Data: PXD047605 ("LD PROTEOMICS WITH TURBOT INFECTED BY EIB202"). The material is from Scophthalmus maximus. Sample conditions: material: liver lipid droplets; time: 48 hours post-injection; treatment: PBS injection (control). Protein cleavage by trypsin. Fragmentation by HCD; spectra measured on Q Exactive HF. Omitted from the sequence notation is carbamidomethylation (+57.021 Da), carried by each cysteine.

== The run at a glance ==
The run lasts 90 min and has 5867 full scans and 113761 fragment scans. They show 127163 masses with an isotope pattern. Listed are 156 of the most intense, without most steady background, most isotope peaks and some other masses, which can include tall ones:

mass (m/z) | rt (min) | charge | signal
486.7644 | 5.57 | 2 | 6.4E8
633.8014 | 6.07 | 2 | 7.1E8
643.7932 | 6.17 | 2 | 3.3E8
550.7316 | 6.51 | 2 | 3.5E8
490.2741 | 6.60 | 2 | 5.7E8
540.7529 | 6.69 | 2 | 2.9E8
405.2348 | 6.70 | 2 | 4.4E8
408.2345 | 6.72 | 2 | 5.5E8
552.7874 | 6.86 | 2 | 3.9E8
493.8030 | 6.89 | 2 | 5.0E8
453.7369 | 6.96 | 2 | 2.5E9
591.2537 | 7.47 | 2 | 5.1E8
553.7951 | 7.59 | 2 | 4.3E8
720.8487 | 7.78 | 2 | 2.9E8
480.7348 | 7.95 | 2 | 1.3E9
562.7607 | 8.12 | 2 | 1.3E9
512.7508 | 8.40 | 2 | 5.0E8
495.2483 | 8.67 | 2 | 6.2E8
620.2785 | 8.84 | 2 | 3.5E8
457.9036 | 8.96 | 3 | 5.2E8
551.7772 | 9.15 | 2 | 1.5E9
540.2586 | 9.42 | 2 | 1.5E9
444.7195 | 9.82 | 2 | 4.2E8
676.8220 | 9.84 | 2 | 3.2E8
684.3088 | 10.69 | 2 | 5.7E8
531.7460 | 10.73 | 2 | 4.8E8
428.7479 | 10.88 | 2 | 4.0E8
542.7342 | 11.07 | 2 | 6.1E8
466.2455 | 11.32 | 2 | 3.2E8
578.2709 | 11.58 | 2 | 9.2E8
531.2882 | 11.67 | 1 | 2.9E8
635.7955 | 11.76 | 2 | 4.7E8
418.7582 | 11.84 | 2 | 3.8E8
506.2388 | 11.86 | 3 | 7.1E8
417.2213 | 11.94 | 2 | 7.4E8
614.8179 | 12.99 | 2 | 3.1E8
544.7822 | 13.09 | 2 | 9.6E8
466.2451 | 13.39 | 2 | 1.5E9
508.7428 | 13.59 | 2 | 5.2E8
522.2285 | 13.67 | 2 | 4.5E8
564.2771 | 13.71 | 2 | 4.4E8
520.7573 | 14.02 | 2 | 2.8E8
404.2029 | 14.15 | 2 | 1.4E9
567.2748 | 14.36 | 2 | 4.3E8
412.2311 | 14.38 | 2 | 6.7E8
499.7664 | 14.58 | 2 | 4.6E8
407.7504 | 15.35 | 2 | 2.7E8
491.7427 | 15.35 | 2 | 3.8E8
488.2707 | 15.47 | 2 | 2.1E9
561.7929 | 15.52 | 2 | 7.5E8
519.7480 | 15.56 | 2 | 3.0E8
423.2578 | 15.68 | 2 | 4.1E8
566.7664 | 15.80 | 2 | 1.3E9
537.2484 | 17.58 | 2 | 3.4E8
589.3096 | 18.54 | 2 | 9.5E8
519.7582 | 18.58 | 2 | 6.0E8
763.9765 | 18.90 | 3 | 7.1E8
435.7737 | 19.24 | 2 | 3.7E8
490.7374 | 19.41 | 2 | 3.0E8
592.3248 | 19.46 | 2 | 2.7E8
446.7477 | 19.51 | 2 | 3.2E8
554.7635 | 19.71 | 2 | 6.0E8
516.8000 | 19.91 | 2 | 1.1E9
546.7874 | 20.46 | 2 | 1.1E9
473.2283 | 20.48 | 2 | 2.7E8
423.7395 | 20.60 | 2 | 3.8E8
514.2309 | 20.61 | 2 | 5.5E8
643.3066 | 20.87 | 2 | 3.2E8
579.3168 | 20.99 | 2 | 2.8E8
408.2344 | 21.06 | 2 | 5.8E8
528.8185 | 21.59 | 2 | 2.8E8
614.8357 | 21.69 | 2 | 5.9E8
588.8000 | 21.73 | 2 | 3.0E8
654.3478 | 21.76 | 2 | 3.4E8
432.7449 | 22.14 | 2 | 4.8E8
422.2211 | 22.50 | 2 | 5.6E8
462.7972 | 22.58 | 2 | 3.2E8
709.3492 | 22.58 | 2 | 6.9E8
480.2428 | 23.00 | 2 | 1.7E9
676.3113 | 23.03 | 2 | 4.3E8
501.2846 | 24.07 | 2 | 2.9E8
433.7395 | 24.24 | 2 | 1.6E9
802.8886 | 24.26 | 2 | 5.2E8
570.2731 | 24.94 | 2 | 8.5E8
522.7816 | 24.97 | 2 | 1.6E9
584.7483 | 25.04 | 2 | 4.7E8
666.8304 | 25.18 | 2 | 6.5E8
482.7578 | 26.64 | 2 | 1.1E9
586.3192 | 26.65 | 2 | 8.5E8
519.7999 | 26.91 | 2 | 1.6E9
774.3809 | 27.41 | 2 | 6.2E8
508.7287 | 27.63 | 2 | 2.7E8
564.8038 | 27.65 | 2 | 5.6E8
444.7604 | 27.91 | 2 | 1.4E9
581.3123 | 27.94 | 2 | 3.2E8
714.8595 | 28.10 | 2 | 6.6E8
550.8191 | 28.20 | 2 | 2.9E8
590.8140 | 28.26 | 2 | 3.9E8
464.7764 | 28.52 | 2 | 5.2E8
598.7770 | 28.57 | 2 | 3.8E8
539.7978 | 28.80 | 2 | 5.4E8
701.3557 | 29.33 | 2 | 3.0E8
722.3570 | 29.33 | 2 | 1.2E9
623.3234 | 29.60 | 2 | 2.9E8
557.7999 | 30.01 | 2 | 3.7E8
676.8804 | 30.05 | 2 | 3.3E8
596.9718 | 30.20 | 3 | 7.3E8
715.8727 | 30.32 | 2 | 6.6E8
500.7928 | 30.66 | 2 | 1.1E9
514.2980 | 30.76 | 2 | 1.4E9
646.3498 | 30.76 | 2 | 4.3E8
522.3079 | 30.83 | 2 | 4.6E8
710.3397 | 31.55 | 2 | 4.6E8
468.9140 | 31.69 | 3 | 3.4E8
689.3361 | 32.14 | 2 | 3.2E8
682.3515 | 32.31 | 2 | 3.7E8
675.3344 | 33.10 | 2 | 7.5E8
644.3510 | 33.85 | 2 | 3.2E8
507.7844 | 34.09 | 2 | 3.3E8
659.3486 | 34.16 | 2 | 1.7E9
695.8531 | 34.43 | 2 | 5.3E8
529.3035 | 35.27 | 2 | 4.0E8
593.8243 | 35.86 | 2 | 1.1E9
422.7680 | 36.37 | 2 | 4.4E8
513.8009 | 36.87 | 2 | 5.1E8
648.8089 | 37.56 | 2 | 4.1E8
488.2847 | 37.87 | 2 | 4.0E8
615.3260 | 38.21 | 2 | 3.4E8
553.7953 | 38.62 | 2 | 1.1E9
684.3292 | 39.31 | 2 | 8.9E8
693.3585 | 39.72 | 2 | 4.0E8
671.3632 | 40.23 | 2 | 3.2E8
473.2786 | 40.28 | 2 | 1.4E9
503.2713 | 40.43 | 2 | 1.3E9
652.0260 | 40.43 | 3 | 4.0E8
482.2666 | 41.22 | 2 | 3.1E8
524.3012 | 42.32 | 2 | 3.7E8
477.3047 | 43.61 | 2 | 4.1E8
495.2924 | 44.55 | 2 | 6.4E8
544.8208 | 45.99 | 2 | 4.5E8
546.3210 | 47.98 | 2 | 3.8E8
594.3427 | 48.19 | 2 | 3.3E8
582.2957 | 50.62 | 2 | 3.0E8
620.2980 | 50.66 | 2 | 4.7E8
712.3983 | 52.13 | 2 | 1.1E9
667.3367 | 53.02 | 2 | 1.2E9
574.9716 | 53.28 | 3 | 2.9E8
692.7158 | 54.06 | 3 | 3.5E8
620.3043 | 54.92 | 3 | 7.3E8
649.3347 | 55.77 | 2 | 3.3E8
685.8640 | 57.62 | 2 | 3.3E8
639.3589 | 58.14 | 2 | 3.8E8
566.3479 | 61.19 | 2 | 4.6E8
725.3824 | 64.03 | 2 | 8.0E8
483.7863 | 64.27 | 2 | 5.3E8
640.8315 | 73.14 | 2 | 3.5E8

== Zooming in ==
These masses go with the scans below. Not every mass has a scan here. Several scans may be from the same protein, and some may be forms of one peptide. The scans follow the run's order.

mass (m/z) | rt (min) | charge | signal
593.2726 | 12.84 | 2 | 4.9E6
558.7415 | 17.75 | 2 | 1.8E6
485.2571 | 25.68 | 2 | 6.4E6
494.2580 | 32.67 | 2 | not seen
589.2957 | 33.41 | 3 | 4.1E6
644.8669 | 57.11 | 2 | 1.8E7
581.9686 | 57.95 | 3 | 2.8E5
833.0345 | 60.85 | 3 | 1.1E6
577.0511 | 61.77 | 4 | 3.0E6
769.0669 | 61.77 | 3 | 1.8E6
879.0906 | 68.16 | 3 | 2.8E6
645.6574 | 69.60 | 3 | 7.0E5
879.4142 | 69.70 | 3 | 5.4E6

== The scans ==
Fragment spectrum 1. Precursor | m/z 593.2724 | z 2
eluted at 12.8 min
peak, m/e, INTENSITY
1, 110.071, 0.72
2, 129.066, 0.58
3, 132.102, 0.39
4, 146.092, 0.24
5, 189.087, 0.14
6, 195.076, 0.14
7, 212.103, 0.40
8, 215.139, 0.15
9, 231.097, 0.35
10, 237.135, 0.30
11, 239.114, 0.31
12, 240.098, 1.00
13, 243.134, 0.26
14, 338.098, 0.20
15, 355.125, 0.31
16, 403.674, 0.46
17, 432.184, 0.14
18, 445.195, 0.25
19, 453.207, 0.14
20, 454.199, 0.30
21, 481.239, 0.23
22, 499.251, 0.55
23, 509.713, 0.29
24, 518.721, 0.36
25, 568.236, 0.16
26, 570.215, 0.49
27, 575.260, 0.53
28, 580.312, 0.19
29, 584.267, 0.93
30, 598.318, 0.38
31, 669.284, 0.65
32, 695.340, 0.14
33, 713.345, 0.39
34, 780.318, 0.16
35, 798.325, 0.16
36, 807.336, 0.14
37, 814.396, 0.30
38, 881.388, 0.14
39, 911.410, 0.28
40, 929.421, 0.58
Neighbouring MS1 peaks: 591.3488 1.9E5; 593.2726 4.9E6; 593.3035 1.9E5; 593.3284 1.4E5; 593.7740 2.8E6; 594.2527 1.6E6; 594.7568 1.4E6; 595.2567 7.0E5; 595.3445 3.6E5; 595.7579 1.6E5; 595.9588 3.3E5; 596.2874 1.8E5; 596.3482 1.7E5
What each peak is: 110.071: immonium H; 132.102: y1; 231.097: int(TE); 237.135: int(VH); 239.114: b2-H2O; 240.098: b2-NH3; 243.134: y2-H2O; 355.125: b3-NH3; 403.674: b7-H2O++; 453.207: int(TDVH); 454.199: b8-H2O++; 481.239: y4-H2O; 499.251: y4; 518.721: b9-H2O++; 570.215: b5-H2O; 580.312: y5-H2O; 584.267: p-H2O++; 598.318: y5; 669.284: b6-H2O; 695.340: y6-H2O; 713.345: y6; 814.396: y7; 911.410: y8-H2O; 929.421: y8
Possible peptides: {"QQDTDVHTEL": "high"}
Source protein: UDP-glucose ceramide glucosyltransferase-like 1 (uggt1, A0A8D3E7J9)

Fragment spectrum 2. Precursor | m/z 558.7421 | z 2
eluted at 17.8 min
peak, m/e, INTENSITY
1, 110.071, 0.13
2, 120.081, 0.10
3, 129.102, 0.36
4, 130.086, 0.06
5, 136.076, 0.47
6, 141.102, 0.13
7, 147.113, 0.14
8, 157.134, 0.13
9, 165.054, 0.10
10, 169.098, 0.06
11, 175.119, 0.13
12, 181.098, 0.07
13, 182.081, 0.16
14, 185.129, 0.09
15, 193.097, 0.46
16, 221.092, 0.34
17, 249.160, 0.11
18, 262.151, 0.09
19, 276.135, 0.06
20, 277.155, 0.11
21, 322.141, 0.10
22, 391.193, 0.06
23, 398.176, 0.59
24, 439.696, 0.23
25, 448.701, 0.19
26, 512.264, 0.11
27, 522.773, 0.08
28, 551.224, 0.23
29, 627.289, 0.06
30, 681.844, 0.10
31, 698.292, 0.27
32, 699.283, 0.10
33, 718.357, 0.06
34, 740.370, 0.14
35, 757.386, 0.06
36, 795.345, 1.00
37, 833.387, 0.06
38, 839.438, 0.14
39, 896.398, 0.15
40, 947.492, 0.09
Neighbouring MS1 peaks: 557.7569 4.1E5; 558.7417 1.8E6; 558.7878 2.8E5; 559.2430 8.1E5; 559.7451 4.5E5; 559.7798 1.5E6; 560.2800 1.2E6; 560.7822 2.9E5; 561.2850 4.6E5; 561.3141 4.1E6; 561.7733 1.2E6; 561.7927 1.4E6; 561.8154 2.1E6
What each peak is: 120.081: immonium F; 136.076: immonium Y; 175.119: y1; 193.097: a2; 221.092: b2; 262.151: y2; 322.141: b3; 391.193: y3; 398.176: y6++; 439.696: y7-H2O++; 448.701: y7++; 551.224: y4; 698.292: y5; 795.345: y6; 896.398: y7
Possible peptides: {"GYTPFCESR": "high"}
Source protein: UDP-glucose ceramide glucosyltransferase-like 1 (uggt1, A0A8D3E7J9)

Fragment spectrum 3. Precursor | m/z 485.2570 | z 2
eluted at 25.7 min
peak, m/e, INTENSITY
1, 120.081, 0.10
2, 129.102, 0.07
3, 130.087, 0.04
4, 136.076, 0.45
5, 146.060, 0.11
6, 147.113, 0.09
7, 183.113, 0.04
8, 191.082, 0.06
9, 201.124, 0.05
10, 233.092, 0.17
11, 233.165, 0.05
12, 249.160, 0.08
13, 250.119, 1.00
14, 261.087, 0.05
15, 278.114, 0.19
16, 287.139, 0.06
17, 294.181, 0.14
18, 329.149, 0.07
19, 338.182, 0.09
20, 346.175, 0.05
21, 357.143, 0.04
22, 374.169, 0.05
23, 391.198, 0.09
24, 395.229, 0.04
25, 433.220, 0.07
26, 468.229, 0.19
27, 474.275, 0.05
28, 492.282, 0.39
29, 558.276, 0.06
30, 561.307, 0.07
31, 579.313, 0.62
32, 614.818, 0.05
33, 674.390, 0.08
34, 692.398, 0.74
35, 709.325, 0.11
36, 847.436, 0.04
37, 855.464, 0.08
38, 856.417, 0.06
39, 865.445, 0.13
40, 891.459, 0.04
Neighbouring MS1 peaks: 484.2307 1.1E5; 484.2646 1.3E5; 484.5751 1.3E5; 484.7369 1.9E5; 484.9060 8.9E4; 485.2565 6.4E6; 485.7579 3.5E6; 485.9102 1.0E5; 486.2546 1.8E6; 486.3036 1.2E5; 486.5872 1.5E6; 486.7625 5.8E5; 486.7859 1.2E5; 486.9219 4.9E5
What each peak is: 120.081: immonium F; 129.102: y1-H2O; 130.087: y1-NH3; 136.076: immonium Y; 147.113: y1; 183.113: int(LS-H2O); 201.124: int(LS); 250.119: a2; 261.087: b2-NH3; 278.114: b2; 294.181: y2; 346.175: int(PTF); 374.169: b3-NH3; 391.198: b3; 395.229: y3; 474.275: y4-H2O; 492.282: y4; 561.307: y5-H2O; 579.313: y5; 674.390: y6-H2O; 692.398: y6; 855.464: y7
Possible peptides: {"NYLSPTFK": "high"}
Source protein: UDP-glucose ceramide glucosyltransferase-like 1 (uggt1, A0A8D3E7J9)

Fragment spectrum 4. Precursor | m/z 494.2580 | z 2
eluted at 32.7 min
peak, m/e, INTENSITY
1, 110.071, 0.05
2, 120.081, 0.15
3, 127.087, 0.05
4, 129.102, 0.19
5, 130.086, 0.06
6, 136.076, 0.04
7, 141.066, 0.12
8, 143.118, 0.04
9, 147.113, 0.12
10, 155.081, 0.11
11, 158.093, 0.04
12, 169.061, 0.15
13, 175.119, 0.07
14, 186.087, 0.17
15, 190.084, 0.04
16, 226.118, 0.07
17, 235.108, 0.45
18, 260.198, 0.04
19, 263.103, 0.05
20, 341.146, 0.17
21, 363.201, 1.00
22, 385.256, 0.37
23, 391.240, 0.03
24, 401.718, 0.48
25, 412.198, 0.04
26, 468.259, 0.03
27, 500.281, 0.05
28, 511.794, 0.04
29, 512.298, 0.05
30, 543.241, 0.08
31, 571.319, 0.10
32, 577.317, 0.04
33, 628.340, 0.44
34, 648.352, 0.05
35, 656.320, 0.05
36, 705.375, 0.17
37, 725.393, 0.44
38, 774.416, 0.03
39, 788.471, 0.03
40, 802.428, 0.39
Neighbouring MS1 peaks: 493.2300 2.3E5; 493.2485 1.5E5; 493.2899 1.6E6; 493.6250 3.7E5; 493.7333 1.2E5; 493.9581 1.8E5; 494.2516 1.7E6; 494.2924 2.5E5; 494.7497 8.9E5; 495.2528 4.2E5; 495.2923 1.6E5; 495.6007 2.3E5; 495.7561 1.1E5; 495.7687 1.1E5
What each peak is: 129.102: y1-H2O; 130.086: y1-NH3; 147.113: y1; 158.093: a2; 169.061: b2-NH3; 186.087: b2; 226.118: int(PGA); 260.198: y2; 391.240: y3; 401.718: y7++; 412.198: int(PGAW); 543.241: int(PGAWM); 577.317: y4; 648.352: y5; 656.320: int(PGAWML); 705.375: y6; 802.428: y7
Possible peptides: {"ANPGAWMLK": "high"}
Source protein: UDP-glucose ceramide glucosyltransferase-like 1 (uggt1, A0A8D3E7J9)
Probably co-isolated: DFPGADPLR, charge 2, m/z 494.25; its peaks: 175.119: y1; 263.103: b2; 385.256: y3; 500.281: y4; 571.319: y5; 628.340: y6; 725.393: y7

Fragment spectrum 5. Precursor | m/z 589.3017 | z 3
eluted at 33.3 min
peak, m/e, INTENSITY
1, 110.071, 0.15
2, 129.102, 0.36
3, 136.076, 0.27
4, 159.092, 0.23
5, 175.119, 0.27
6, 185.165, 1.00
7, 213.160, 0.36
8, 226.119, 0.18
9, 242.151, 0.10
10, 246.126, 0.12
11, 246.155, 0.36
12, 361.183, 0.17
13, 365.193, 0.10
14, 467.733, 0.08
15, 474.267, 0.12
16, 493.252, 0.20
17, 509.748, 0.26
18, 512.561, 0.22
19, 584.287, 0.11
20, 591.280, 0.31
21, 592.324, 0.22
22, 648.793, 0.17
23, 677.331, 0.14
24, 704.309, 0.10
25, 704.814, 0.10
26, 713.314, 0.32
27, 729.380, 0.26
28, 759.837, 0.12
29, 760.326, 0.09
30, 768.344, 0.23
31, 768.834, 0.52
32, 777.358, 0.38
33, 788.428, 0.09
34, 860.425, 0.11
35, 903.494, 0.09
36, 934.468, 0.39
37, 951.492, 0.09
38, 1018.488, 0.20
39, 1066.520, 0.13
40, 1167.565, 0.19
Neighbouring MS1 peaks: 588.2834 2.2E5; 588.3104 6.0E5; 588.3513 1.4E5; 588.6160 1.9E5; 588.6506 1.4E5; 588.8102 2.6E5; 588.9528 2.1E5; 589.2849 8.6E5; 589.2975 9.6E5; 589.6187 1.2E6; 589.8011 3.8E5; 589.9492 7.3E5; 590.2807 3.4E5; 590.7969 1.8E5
What each peak is: 136.076: immonium Y; 159.092: immonium W; 175.119: y1; 185.165: a2; 213.160: b2; 467.733: y7-NH3++; 584.287: y9++; 677.331: y10++; 788.428: y6; 934.468: y7-NH3; 951.492: y7; 1066.520: y8; 1167.565: y9
Possible peptides: {"IVAEWTDYDQEIKR": "fairly high"}
Source protein: UDP-glucose ceramide glucosyltransferase-like 1 (uggt1, A0A8D3E7J9)

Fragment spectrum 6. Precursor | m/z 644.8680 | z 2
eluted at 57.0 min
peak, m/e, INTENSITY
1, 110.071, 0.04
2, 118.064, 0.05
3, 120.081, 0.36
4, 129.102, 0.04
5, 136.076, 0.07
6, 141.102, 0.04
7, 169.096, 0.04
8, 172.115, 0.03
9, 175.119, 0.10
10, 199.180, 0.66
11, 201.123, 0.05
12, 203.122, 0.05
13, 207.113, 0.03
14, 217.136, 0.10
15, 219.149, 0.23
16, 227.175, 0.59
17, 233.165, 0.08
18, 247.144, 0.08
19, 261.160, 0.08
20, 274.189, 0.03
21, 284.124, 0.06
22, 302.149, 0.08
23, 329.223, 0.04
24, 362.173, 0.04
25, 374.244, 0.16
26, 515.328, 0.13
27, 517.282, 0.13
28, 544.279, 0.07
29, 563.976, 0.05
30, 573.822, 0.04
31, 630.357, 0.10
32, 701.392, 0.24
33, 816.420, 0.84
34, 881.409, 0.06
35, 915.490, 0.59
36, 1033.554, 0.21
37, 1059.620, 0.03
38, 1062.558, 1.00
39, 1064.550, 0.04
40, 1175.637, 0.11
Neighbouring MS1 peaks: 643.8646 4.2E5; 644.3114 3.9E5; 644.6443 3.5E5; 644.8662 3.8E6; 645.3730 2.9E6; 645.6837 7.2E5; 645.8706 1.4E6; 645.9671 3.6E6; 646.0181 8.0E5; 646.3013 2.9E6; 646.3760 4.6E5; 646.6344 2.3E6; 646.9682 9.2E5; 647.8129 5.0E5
What each peak is: 120.081: immonium F; 175.119: y1; 199.180: a2; 219.149: int(FV-CO); 227.175: b2; 233.165: int(LF-CO); 247.144: int(FV); 261.160: int(LF); 274.189: y2; 362.173: int(FVD); 374.244: b3; 515.328: y4; 630.357: y5; 701.392: y6; 816.420: y7; 915.490: y8; 1062.558: y9; 1175.637: y10
Possible peptides: {"ILFVDADQIVR": "low", "IIFVDADQIVR": "low"}
Source protein: UDP-glucose ceramide glucosyltransferase-like 1 (uggt1, A0A8D3E7J9)

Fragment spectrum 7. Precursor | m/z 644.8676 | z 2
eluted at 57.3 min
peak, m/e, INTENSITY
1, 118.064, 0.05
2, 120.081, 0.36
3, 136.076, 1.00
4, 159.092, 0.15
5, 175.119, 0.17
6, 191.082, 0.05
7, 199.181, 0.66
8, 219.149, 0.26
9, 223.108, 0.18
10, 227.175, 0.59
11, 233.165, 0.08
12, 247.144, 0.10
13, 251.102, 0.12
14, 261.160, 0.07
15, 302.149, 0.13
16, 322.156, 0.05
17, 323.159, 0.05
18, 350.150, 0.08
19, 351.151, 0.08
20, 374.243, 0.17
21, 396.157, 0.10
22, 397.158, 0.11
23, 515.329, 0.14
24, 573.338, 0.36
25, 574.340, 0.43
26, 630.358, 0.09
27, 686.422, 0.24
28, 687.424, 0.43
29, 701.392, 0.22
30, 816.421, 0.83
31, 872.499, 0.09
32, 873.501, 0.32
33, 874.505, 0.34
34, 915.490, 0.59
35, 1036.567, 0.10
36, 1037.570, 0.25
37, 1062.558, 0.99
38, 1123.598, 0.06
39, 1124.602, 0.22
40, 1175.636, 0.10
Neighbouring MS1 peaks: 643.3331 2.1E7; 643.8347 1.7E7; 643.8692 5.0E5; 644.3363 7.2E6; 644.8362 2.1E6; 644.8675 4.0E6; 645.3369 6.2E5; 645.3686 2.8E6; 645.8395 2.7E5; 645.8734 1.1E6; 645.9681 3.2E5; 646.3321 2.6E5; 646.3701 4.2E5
What each peak is: 120.081: immonium F; 175.119: y1; 199.181: a2; 219.149: int(FV-CO); 227.175: b2; 233.165: int(LF-CO); 247.144: int(FV); 261.160: int(LF); 374.243: b3; 515.329: y4; 630.358: y5; 701.392: y6; 816.421: y7; 915.490: y8; 1062.558: y9; 1175.636: y10
Possible peptides: {"ILFVDADQIVR": "low", "IIFVDADQIVR": "low"}
Source protein: UDP-glucose ceramide glucosyltransferase-like 1 (uggt1, A0A8D3E7J9)

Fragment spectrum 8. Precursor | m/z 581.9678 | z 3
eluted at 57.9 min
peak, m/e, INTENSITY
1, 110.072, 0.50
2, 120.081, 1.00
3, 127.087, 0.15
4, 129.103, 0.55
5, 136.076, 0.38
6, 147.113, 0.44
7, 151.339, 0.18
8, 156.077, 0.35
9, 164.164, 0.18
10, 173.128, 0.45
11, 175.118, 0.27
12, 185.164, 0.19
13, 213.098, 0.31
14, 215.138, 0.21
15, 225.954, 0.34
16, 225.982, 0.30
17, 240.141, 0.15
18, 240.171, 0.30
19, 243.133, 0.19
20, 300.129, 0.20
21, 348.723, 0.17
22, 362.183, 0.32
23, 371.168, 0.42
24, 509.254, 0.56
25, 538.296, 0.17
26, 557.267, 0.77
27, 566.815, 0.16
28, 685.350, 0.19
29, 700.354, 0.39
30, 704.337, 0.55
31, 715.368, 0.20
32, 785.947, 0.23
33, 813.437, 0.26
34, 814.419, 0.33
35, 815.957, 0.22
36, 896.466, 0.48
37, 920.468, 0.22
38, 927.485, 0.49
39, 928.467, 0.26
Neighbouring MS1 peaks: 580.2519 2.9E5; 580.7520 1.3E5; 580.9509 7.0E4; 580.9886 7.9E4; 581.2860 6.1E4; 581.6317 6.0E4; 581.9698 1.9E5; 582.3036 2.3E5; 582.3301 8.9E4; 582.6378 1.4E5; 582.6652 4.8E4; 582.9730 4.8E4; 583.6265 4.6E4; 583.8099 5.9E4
What each peak is: 110.072: immonium H; 120.081: immonium F; 156.077: y1; 213.098: y2; 215.138: a2; 243.133: b2; 300.129: y3; 371.168: y4; 557.267: y6; 700.354: b6; 704.337: y7; 813.437: b7; 927.485: b8
Possible peptides: {"LEKDDVINIFSVASGH": "high"}
Source protein: UDP-glucose ceramide glucosyltransferase-like 1 (uggt1, A0A8D3E7J9)

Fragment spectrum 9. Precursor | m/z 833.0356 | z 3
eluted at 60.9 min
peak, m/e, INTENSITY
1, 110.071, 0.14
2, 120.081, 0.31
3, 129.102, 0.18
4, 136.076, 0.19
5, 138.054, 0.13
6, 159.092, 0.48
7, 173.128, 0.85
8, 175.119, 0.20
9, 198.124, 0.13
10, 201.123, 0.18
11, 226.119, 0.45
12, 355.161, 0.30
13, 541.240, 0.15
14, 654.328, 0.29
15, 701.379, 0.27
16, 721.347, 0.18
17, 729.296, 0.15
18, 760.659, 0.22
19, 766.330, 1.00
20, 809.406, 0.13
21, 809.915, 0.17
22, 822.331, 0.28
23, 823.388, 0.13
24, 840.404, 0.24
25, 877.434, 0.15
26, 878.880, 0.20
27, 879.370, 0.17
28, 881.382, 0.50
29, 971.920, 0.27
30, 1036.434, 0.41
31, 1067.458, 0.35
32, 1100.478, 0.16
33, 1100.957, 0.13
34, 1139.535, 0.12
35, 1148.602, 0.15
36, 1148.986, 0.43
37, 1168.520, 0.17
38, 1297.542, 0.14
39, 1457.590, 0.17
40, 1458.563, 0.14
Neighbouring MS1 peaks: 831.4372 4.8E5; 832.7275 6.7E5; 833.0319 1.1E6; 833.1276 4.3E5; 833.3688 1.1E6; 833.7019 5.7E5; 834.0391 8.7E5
What each peak is: 159.092: immonium W; 173.128: a2; 175.119: y1; 198.124: int(PQ-CO); 201.123: b2; 226.119: int(PQ); 355.161: int(PQE); 541.240: int(PQEW); 654.328: int(PQEWL); 721.347: y6; 729.296: y11++; 766.330: y17+++; 822.331: y12++; 840.404: int(PQEWLW); 878.880: y13++; 881.382: y7; 971.920: y14++; 1036.434: y15++; 1067.458: y8; 1100.478: y16++; 1148.986: y17++; 1168.520: y9; 1297.542: y10; 1457.590: y11
Possible peptides: {"SLPQEWLWCETWCDDSTKR": "high"}
Source protein: UDP-glucose ceramide glucosyltransferase-like 1 (uggt1, A0A8D3E7J9)

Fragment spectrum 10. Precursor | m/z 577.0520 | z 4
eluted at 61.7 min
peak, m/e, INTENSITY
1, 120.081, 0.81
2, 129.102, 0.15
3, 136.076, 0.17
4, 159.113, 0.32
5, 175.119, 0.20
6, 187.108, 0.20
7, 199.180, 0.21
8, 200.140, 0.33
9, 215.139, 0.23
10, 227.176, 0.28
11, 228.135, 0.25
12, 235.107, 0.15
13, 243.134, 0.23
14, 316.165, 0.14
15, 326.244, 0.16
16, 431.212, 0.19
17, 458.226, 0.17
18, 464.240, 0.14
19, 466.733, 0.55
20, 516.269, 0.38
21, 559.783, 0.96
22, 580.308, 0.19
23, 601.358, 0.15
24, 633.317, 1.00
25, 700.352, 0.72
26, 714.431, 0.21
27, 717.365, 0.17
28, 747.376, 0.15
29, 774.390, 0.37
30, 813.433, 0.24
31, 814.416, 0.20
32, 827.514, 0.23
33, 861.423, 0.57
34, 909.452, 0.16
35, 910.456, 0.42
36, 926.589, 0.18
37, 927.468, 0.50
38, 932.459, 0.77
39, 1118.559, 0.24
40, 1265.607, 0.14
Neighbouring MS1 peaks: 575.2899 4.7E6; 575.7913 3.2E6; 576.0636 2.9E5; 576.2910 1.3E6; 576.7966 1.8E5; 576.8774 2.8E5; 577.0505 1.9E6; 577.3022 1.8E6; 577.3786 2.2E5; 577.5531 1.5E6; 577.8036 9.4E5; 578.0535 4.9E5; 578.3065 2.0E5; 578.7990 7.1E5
Against scan 8, the neutral mass is about 561.30 Da heavier. The peaks in common include scan 8's b2, b6, b7 and b8. Moved by the same mass: scan 8's y1 to 717.365 (y5 here), y2 to 774.390 (y6 here), y3 to 861.423 (y7 here), y4 to 932.459 (y8 here), y6 to 1118.559 (y10 here).
What each peak is: 120.081: immonium F; 136.076: immonium Y; 159.113: int(SV-CO); 175.119: y1; 187.108: int(SV); 200.140: int(IN-CO); 215.139: a2; 228.135: int(IN); 235.107: int(FS); 243.134: b2; 431.212: y7++; 458.226: int(KDDV); 464.240: b8++; 466.733: y8++; 516.269: y9++; 559.783: y10++; 580.308: y4; 633.317: y11++; 700.352: b6; 717.365: y5; 774.390: y6; 813.433: b7; 861.423: y7; 927.468: b8; 932.459: y8; 1118.559: y10
Possible peptides: {"LEKDDVINIFSVASGHLYER": "high"}
Source protein: UDP-glucose ceramide glucosyltransferase-like 1 (uggt1, A0A8D3E7J9)

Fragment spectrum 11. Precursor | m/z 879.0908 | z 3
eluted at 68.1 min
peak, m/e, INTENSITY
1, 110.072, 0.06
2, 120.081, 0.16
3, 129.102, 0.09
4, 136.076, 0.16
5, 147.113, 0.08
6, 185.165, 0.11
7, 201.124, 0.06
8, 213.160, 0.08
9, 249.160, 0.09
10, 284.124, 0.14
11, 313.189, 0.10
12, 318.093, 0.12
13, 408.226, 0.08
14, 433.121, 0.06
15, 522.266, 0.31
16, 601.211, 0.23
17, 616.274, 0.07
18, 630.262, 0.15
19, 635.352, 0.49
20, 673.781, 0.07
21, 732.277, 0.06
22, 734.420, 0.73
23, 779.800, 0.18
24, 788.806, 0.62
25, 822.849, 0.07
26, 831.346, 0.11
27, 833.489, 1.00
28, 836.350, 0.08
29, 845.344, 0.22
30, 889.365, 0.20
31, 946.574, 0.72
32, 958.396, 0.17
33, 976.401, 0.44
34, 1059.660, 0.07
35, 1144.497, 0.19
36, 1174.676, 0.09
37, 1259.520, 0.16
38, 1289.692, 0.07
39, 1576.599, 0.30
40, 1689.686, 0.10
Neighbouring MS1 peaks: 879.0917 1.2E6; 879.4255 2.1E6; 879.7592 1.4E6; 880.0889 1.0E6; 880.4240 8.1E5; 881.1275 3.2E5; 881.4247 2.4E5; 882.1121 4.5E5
What each peak is: 110.072: immonium H; 120.081: immonium F; 129.102: y1-H2O; 136.076: immonium Y; 147.113: y1; 185.165: int(IV-CO); 213.160: int(IV); 249.160: a2; 284.124: int(PAD); 318.093: int(DSD); 408.226: y3; 433.121: int(DSDD); 522.266: y4; 601.211: int(PADSDD); 616.274: b5; 630.262: b12++; 635.352: y5; 673.781: b13++; 734.420: y6; 779.800: b15-H2O++; 788.806: b15++; 833.489: y7; 836.350: b16-H2O++; 845.344: b16++; 889.365: b8; 946.574: y8; 958.396: b9-H2O; 976.401: b9; 1059.660: y9; 1144.497: b11; 1174.676: y10; 1259.520: b12; 1576.599: b15; 1689.686: b16
Possible peptides: {"IYSHDGTDSPADSDDIIVVLNNFK": "high"}
Source protein: UDP-glucose ceramide glucosyltransferase-like 1 (uggt1, A0A8D3E7J9)

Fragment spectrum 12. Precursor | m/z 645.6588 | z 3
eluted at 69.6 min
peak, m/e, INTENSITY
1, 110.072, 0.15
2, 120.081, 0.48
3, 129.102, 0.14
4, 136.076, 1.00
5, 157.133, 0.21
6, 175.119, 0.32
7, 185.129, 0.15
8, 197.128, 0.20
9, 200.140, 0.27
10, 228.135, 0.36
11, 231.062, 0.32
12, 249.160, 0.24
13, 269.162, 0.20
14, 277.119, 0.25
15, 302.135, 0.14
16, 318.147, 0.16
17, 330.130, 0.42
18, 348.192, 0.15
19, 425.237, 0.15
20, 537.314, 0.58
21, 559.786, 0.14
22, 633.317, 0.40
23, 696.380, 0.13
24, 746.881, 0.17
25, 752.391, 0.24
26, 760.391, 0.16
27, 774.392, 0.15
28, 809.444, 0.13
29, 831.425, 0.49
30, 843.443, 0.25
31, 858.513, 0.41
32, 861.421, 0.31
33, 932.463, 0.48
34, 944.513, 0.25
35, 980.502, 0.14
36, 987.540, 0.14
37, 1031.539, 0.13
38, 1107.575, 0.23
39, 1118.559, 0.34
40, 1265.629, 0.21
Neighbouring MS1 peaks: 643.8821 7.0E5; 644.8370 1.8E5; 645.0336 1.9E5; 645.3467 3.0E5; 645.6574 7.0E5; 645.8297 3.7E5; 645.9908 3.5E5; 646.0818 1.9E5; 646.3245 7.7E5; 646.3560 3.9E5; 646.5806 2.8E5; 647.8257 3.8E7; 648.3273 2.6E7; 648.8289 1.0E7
Relative to scan 10, the neutral mass is about 370.22 Da lighter. Shared peaks include scan 10's y1, y6, y7, y8, y10, y10++ and y11++. Moved by the same mass: that scan's b6 to 330.130 (b3 here).
What each peak is: 110.072: immonium H; 120.081: immonium F; 136.076: immonium Y; 175.119: y1; 200.140: int(IN-CO); 228.135: int(IN); 231.062: b2; 302.135: a3; 330.130: b3; 348.192: int(IFS); 559.786: y10++; 633.317: y11++; 746.881: y13++; 774.392: y6; 861.421: y7; 932.463: y8; 1031.539: y9; 1118.559: y10; 1265.629: y11
Possible peptides: {"DDVINIFSVASGHLYER": "high"}
Source protein: UDP-glucose ceramide glucosyltransferase-like 1 (uggt1, A0A8D3E7J9)

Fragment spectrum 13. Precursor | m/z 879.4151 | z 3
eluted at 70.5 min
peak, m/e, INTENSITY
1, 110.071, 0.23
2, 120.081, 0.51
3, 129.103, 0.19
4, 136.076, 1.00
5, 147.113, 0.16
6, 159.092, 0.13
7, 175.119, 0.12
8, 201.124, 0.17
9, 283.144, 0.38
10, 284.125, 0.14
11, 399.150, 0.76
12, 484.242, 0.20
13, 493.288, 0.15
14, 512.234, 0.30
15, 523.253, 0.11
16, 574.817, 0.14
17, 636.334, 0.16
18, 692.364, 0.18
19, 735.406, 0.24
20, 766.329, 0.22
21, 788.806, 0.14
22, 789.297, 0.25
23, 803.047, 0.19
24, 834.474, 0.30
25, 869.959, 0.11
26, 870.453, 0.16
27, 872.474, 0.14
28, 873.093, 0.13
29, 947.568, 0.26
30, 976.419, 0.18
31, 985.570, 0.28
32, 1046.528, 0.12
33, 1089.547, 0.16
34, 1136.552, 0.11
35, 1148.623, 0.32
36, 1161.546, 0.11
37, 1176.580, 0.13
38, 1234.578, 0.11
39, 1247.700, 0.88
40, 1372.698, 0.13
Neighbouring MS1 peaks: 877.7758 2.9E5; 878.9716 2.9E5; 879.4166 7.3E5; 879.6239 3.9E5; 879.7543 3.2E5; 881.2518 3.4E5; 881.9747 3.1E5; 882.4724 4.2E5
What each peak is: 110.071: immonium H; 120.081: immonium F; 129.103: y1-H2O; 136.076: immonium Y; 147.113: y1; 284.125: int(PAD); 523.253: y4; 636.334: y5; 735.406: y6; 788.806: b15++; 834.474: y7; 947.568: y8
Possible peptides: {"IYSHDGTDSPADSDDIIVVLN[Deamidated]NFK": "low", "IYSHDGTDSPADSDDIIVVLNN[Deamidated]FK": "low"}
Source protein: UDP-glucose ceramide glucosyltransferase-like 1 (uggt1, A0A8D3E7J9)

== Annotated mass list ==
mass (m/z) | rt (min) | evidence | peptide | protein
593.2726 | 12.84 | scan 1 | QQDTDVHTEL | uggt1
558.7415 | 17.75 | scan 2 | GYTPFCESR | uggt1
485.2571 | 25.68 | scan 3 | NYLSPTFK | uggt1
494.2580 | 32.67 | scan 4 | ANPGAWMLK | uggt1
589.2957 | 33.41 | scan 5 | IVAEWTDYDQEIKR | uggt1
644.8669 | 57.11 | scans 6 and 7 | ILFVDADQIVR (I or L uncertain) | uggt1
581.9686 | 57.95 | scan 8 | LEKDDVINIFSVASGH | uggt1
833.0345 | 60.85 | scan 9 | SLPQEWLWCETWCDDSTKR | uggt1
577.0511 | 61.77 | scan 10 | LEKDDVINIFSVASGHLYER | uggt1
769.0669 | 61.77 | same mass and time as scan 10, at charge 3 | LEKDDVINIFSVASGHLYER | uggt1
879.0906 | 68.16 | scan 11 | IYSHDGTDSPADSDDIIVVLNNFK | uggt1
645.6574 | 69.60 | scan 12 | DDVINIFSVASGHLYER | uggt1
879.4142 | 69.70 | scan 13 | IYSHDGTDSPADSDDIIVVLN[Deamidated]NFK (site uncertain) | uggt1

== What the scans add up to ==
- Scans 1, 2, 3, 4, 5, 6, 7, 8, 9, 10, 11, 12 and 13: 11 peptides of UDP-glucose ceramide glucosyltransferase-like 1 (uggt1, A0A8D3E7J9). These scans cover residues 1149-1157, 1169-1192, 1242-1261, 1285-1292, 1346-1356, 1373-1381, 1459-1477, 1501-1514 and 1529-1538 of its 1538 residues.